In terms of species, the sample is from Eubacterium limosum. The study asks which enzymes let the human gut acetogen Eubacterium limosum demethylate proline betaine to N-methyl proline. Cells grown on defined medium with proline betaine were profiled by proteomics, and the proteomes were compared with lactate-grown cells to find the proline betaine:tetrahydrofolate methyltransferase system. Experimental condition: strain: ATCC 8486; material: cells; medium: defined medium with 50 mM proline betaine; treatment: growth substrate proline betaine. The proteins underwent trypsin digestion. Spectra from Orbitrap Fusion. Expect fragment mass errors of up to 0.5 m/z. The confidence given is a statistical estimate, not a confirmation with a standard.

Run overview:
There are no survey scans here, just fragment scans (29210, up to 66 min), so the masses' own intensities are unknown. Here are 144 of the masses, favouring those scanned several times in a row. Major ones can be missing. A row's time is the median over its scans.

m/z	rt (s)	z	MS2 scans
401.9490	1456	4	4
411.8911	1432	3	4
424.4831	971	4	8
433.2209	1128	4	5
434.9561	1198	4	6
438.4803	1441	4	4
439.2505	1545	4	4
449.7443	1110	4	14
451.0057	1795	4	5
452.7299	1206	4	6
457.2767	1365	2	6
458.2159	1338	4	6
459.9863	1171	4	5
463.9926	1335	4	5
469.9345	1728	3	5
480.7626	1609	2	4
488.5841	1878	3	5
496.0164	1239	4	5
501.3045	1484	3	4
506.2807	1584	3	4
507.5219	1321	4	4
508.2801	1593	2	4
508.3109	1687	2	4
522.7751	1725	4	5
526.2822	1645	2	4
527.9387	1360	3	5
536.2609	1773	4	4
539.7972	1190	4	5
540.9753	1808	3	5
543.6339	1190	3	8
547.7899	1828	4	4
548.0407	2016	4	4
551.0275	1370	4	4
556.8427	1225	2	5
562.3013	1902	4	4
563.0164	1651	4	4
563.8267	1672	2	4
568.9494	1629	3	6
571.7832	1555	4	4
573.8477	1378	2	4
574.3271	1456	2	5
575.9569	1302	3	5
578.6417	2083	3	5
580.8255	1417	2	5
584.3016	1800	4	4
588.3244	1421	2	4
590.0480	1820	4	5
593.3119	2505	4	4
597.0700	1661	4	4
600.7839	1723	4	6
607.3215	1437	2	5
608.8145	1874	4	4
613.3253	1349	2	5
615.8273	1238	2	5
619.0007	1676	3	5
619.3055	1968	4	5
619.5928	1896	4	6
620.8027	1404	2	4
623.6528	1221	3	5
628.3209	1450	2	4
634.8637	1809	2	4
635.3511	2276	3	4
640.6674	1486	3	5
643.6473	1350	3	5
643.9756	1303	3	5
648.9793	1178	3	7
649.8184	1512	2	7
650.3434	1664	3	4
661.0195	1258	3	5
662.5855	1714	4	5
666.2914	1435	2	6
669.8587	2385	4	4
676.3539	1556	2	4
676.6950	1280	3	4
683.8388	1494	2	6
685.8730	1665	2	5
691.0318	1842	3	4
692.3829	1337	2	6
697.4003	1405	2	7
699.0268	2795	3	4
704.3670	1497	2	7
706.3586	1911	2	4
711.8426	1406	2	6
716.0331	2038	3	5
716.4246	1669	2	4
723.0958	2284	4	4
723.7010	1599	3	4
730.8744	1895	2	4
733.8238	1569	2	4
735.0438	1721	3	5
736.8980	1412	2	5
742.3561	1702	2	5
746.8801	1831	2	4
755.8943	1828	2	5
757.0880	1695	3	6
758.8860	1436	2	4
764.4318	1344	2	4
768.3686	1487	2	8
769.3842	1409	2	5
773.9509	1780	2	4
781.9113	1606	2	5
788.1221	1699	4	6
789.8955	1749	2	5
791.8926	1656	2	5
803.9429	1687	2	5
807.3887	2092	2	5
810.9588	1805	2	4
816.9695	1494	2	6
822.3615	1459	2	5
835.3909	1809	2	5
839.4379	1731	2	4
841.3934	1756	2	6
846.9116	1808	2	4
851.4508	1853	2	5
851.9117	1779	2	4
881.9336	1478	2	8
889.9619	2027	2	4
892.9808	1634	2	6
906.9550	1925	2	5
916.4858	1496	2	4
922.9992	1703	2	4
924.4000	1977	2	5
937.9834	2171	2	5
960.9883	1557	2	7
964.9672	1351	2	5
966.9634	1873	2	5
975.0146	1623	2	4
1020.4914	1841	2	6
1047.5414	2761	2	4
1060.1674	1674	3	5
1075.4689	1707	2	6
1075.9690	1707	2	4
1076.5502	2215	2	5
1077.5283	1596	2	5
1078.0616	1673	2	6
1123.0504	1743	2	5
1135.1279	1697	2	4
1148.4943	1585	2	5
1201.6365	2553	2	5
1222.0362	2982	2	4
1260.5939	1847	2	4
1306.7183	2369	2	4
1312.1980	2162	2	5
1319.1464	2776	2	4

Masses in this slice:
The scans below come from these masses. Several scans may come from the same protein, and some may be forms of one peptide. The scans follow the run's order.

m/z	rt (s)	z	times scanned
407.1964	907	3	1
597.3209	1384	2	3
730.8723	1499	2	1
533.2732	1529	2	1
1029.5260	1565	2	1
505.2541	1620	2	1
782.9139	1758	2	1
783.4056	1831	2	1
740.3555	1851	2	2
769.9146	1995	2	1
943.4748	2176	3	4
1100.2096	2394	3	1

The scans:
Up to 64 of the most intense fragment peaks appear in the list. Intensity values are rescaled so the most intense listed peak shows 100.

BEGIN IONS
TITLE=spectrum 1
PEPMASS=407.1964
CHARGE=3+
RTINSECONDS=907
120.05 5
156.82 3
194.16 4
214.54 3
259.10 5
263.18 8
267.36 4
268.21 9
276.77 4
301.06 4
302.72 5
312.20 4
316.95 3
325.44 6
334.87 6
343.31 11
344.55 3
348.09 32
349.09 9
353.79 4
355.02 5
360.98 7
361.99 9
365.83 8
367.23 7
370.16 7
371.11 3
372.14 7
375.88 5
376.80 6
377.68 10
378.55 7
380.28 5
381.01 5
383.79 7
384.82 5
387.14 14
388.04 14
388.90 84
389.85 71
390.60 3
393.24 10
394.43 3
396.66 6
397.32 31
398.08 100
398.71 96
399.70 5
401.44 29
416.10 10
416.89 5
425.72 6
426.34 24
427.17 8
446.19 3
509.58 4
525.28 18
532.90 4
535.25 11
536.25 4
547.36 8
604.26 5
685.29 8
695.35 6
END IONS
Peaks accounted for:
F immonium: 120.05
b5^2+: 268.21
b3: 301.06
y2: 312.20
y5^2+: 343.31
b6^2+: 348.09
b4-H2O: 370.16
b4: 388.04
b7-H2O^2+: 388.90
b7^2+: 398.08
p-H2O^3+: 401.44
y3: 426.34
y3 isotope: 427.17
y4: 525.28
b5: 535.25
b5 isotope: 536.25
y5: 685.29
b6: 695.35
Putative peptide: RSGSFC[Carbamidomethyl]VNHR - 99%

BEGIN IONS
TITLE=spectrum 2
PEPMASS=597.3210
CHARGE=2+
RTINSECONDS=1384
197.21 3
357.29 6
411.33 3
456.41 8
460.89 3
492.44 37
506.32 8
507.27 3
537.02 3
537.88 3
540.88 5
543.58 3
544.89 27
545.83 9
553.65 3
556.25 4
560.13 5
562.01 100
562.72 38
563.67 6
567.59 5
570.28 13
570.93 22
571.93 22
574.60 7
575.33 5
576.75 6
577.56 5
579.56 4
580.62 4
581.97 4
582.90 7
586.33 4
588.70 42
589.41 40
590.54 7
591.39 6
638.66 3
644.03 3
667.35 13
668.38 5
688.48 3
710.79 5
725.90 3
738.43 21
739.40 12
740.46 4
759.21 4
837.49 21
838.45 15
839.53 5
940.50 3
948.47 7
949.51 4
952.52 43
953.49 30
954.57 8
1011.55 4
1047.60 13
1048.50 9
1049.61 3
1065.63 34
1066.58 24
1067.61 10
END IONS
Peaks accounted for:
b3: 357.29
b4: 456.41
p-H2O^2+: 588.70
y5: 667.35
y5 isotope: 668.38
y6: 738.43
y6 isotope: 739.40
y7: 837.49
y7 isotope: 838.45
b8: 948.47
b8 isotope: 949.51
y8: 952.52
y8 isotope: 953.49
b9: 1047.60
b9 isotope: 1048.50
y9: 1065.63
y9 isotope: 1066.58
Putative peptide: KIDVAC[Carbamidomethyl]NFVK - 99%

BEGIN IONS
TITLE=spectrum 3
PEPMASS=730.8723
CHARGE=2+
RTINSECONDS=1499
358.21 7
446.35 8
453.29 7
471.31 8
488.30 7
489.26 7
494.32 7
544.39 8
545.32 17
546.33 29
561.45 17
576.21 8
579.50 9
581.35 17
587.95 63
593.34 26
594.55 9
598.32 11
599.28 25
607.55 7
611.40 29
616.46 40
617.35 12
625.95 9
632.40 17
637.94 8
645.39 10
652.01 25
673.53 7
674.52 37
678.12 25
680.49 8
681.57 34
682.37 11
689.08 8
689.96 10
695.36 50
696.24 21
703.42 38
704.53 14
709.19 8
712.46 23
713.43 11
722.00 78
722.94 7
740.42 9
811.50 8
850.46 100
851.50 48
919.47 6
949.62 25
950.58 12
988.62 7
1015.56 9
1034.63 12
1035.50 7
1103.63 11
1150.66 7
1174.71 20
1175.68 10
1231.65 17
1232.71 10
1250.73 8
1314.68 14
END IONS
Peaks accounted for:
y4: 446.35
b6-H2O: 494.32
y5-NH3: 544.39
y5: 561.45
y11^2+: 587.95
b7-H2O: 593.34
y12-H2O^2+: 607.55
b7: 611.40
y12^2+: 616.46
y6: 632.40
y13^2+: 652.01
y14^2+: 680.49
y7: 703.42
y7 isotope: 704.53
p-H2O^2+: 722.00
b8-H2O: 740.42
b9-H2O: 811.50
y8: 850.46
y8 isotope: 851.50
y9: 949.62
y9 isotope: 950.58
b11: 1015.56
y11: 1174.71
y11 isotope: 1175.68
y12: 1231.65
y12 isotope: 1232.71
b14: 1314.68
Putative peptide: TGAGPQVFAADEAVK - 99%

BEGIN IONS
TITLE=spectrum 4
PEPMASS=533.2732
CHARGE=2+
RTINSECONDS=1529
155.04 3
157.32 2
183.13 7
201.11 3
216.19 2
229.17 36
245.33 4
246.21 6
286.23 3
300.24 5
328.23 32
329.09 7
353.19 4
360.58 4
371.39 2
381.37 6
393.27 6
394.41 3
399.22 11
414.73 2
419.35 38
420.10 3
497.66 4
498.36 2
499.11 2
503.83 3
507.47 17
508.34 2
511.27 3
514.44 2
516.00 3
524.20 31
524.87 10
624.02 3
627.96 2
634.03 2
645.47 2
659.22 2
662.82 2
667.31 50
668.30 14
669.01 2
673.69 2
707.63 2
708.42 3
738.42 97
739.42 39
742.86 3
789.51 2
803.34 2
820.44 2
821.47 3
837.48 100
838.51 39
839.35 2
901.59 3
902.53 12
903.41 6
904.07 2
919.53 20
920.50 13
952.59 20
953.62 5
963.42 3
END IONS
Relative to scan 2, this peptide measures about 128.10 Da lighter. Recurring here: scan 2's y5, y6, y7 and y8. Shifted by that mass: scan 2's b3 to 229.17 (b2 here), b4 to 328.23 (b3 here), b9 to 919.53 (b8 here).
Peaks accounted for:
a2: 201.11
b2: 229.17
y2: 246.21
a3: 300.24
b3: 328.23
y3: 393.27
b4: 399.22
y7^2+: 419.35
y4: 507.47
y4 isotope: 508.34
p-H2O^2+: 524.20
y5: 667.31
y5 isotope: 668.30
y6: 738.42
y6 isotope: 739.42
b7-NH3: 803.34
y7: 837.48
y7 isotope: 838.51
b8-NH3: 902.53
b8-NH3 isotope: 903.41
b8: 919.53
b8 isotope: 920.50
y8: 952.59
y8 isotope: 953.62
Putative peptide: IDVAC[Carbamidomethyl]NFVK - 99%

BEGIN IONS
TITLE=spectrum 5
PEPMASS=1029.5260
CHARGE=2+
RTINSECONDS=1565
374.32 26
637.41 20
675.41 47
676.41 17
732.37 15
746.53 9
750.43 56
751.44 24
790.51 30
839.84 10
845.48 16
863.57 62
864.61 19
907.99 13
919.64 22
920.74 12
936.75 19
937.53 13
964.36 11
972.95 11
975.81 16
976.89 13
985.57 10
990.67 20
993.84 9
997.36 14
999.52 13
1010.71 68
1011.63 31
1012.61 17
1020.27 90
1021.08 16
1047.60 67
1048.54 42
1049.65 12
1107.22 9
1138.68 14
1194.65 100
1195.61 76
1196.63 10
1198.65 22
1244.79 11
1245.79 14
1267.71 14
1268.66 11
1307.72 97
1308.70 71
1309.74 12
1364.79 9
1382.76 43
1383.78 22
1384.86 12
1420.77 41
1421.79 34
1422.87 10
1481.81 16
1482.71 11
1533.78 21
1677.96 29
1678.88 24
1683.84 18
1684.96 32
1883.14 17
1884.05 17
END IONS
Peaks accounted for:
y3: 374.32
b8: 637.41
y6: 675.41
y6 isotope: 676.41
b9-H2O: 732.37
b9: 750.43
b9 isotope: 751.44
y7: 790.51
y16^2+: 839.84
b10-H2O: 845.48
b10: 863.57
b10 isotope: 864.61
y17^2+: 907.99
y8: 919.64
y8 isotope: 920.74
y18^2+: 936.75
y9: 990.67
b11: 1010.71
b11 isotope: 1011.63
p-H2O^2+: 1020.27
y10: 1047.60
y10 isotope: 1048.54
b13: 1138.68
y11: 1194.65
y11 isotope: 1195.61
b14: 1267.71
b14 isotope: 1268.66
y12: 1307.72
y12 isotope: 1308.70
b15-H2O: 1364.79
b15: 1382.76
b15 isotope: 1383.78
y13: 1420.77
y13 isotope: 1421.79
b16: 1481.81
b16 isotope: 1482.71
y14: 1533.78
y16: 1677.96
y16 isotope: 1678.88
b18: 1683.84
b20: 1883.14
b20 isotope: 1884.05
Putative peptide: GGAGHGSLIIFGAEDVSDAKR as its M+1 isotope - 99%

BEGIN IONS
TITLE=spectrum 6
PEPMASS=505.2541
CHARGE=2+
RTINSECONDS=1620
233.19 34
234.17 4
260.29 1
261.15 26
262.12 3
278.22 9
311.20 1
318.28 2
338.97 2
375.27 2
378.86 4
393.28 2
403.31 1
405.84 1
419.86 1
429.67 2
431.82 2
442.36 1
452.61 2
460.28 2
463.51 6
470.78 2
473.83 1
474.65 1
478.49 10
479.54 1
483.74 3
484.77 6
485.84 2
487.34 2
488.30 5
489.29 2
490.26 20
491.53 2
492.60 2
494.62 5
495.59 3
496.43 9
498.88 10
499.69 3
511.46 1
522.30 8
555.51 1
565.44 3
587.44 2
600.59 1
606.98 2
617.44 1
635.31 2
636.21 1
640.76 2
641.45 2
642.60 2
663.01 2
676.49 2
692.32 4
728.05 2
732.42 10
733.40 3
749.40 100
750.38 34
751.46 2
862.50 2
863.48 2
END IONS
Peaks accounted for:
a2: 233.19
b2 or y2-NH3: 261.15
y2: 278.22
y3: 393.28
y8^2+: 431.82
b5: 488.30
b5 isotope: 489.29
p-H2O^2+: 496.43
y4: 522.30
y5: 635.31
y6: 692.32
b7: 732.42
b7 isotope: 733.40
y7: 749.40
y7 isotope: 750.38
y8: 862.50
b8: 863.48
Putative peptide: FLGGIEDMK - 99%

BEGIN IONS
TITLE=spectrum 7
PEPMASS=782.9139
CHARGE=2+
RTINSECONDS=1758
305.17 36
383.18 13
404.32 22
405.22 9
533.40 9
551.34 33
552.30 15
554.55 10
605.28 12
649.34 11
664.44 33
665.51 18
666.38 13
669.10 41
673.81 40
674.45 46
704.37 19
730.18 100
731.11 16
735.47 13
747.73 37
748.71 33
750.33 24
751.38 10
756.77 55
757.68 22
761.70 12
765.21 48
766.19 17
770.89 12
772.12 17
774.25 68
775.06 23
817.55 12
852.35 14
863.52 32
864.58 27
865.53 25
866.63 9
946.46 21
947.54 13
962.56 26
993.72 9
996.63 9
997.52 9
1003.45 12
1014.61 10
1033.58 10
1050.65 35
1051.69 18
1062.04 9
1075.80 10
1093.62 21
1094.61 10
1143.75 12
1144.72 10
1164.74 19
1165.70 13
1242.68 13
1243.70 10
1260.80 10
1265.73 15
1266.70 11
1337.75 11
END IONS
Peaks accounted for:
y3: 305.17
b4-H2O: 383.18
y4: 404.32
y4 isotope: 405.22
y5-H2O: 533.40
y5: 551.34
y5 isotope: 552.30
y6: 664.44
y6 isotope: 665.51
y13^2+: 669.10
p-H2O^2+: 774.25
y8: 864.58
y9: 993.72
b10-H2O: 996.63
b10: 1014.61
y10-NH3: 1033.58
y10: 1050.65
y10 isotope: 1051.69
y11: 1164.74
y11 isotope: 1165.70
b12-H2O: 1242.68
b12: 1260.80
y12: 1265.73
y12 isotope: 1266.70
Putative peptide: EVATNGESILFVGTK - 99%

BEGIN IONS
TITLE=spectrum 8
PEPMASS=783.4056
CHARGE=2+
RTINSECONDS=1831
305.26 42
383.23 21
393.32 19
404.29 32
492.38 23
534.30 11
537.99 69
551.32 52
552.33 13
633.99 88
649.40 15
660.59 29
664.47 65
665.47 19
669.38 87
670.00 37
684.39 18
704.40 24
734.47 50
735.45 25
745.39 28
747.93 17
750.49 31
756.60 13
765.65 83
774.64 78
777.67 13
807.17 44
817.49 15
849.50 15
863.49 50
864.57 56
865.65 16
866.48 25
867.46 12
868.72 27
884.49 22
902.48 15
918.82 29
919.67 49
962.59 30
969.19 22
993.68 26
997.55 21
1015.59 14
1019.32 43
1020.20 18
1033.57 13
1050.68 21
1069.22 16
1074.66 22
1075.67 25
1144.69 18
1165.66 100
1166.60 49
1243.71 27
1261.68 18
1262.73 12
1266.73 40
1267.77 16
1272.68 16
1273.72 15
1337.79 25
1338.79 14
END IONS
Compared with scan 7, this peptide measures about 0.98 Da heavier. Shared peaks include that scan's y3, y4, y5, y6, y8, y9, y10 and y13^2+.
Peaks accounted for:
y3: 305.26
b4-H2O: 383.23
y4: 404.29
y5-NH3: 534.30
y5: 551.32
y5 isotope: 552.33
y12^2+: 633.99
y6: 664.47
y6 isotope: 665.47
y13^2+: 669.38
b7-H2O: 684.39
p-H2O^2+: 774.64
y7: 777.67
y8: 864.57
y8 isotope: 865.65
b9-H2O: 884.49
b9: 902.48
y9: 993.68
b10-H2O: 997.55
b10: 1015.59
y10-NH3: 1033.57
y10: 1050.68
b11-H2O: 1144.69
y11: 1165.66
y11 isotope: 1166.60
b12-H2O: 1243.71
b12: 1261.68
b12 isotope: 1262.73
y12: 1266.73
y12 isotope: 1267.77
y13: 1337.79
y13 isotope: 1338.79
Putative peptide: EVATN[Deamidated]GESILFVGTK - 99%

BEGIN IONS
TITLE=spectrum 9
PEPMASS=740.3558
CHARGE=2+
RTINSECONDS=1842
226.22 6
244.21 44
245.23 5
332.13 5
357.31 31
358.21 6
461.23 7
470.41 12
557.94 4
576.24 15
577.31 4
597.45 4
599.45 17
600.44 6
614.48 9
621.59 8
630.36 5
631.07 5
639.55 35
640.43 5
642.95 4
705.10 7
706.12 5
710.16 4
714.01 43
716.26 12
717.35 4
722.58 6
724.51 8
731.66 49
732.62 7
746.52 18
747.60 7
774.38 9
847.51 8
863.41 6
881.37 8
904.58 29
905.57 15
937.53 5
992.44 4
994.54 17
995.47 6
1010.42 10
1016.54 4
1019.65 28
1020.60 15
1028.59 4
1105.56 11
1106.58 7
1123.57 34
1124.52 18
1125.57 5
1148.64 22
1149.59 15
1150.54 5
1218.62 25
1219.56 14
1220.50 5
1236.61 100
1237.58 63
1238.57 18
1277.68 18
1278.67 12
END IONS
Peaks accounted for:
y2-H2O: 226.22
y2: 244.21
b3: 332.13
y3: 357.31
y3 isotope: 358.21
b4: 461.23
y4: 470.41
b5: 576.24
b5 isotope: 577.31
y5: 599.45
y5 isotope: 600.44
y11-H2O^2+: 630.36
y11^2+: 639.55
y12^2+: 705.10
b7-H2O: 716.26
b7-H2O isotope: 717.35
p-H2O^2+: 731.66
y6: 746.52
y6 isotope: 747.60
y7: 847.51
b8-H2O: 863.41
b8: 881.37
y8: 904.58
y8 isotope: 905.57
b9-H2O: 992.44
b9: 1010.42
y9: 1019.65
y9 isotope: 1020.60
b10-H2O: 1105.56
b10-H2O isotope: 1106.58
b10: 1123.57
b10 isotope: 1124.52
y10: 1148.64
y10 isotope: 1149.59
b11-H2O: 1218.62
b11-H2O isotope: 1219.56
b11: 1236.61
b11 isotope: 1237.58
y11: 1277.68
y11 isotope: 1278.67
Putative peptide: AMEEDGTFELLPK - 99%

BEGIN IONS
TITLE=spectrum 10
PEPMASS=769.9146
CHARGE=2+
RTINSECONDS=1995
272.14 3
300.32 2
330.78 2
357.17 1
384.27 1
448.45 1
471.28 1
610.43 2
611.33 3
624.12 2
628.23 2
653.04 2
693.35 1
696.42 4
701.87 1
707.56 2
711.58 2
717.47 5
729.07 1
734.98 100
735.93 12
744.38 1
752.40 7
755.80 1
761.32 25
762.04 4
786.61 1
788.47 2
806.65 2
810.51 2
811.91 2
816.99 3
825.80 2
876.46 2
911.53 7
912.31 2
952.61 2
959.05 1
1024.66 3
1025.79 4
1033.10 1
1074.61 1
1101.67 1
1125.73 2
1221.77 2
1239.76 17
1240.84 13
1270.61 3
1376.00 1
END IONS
Peaks accounted for:
a2: 272.14
b2: 300.32
b6-H2O: 610.43
y6: 696.42
p-H2O^2+: 761.32
y8: 911.53
y9: 1024.66
y10: 1125.73
y12-H2O: 1221.77
y12: 1239.76
y12 isotope: 1240.84
Putative peptide: WLGGTLTNFTTISK - 99%

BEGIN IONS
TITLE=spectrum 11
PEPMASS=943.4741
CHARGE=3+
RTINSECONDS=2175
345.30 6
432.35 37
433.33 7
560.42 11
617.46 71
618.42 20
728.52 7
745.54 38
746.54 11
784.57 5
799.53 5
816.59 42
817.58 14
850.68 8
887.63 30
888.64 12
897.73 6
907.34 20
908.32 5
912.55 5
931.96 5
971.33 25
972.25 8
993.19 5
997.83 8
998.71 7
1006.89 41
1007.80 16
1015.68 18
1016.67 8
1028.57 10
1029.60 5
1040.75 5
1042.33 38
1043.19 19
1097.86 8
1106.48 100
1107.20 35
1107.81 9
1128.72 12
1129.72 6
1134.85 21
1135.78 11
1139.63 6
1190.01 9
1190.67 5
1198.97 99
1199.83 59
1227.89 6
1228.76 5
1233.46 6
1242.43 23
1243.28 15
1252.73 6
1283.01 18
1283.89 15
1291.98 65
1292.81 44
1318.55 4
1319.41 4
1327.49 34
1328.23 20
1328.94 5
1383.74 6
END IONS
Peaks accounted for: no ion series assigned
Putative peptide: unidentified

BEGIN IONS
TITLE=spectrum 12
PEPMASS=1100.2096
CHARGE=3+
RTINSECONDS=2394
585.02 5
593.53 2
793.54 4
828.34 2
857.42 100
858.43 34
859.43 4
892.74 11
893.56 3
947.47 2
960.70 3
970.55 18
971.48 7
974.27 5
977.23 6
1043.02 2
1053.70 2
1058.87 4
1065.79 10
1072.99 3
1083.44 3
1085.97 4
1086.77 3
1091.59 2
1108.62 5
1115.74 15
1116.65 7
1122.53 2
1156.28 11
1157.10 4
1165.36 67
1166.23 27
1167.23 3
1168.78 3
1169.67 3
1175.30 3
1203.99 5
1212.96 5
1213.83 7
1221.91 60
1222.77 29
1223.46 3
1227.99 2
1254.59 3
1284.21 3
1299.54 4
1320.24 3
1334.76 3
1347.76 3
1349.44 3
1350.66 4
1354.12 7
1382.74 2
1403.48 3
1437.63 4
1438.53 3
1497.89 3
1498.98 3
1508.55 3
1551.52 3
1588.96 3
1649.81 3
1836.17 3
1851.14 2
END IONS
Peaks accounted for:
b6: 593.53
b8: 793.54
y8: 857.42
y8 isotope: 858.43
b9 or y16-H2O^2+: 892.74
y9: 970.55
y9 isotope: 971.48
b11: 1108.62
b20^2+: 1115.74
b21-H2O^2+: 1156.28
b21^2+: 1165.36
y21^2+: 1203.99
b22^2+: 1221.91
y12: 1347.76
b13: 1382.74
b14: 1497.89
b14 isotope: 1498.98
Putative peptide: LGIPIVSIVDTNC[Carbamidomethyl]DPDEIDYVIPGNDDAIR - 90%

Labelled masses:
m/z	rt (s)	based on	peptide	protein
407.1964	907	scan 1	RSGSFC[Carbamidomethyl]VNHR	rpsB
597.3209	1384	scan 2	KIDVAC[Carbamidomethyl]NFVK	rpsB
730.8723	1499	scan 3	TGAGPQVFAADEAVK	pduB
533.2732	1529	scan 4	IDVAC[Carbamidomethyl]NFVK	rpsB
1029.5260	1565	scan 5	GGAGHGSLIIFGAEDVSDAKR as its M+1 isotope	pduB
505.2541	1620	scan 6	FLGGIEDMK	rpsB
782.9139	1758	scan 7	EVATNGESILFVGTK	rpsB
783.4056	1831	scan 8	EVATN[Deamidated]GESILFVGTK	rpsB
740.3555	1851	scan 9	AMEEDGTFELLPK	rpsB
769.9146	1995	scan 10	WLGGTLTNFTTISK	rpsB
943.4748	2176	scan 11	unassigned	-
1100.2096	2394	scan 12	LGIPIVSIVDTNC[Carbamidomethyl]DPDEIDYVIPGNDDAIR	rpsB

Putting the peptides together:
- Scans 1, 2, 4, 6, 7, 8, 9, 10 and 12: 8 peptides of Small ribosomal subunit protein uS2 (rpsB, A0AAC9QWT2). These scans cover residues 49-73, 86-109, 119-131, 147-155 and 179-208 of its 259 residues.
- Scans 3 and 5: 2 peptides of Microcompartment protein PduB (pduB, A0A0U3E083). These scans cover residues 78-92 and 109-129 of its 261 residues.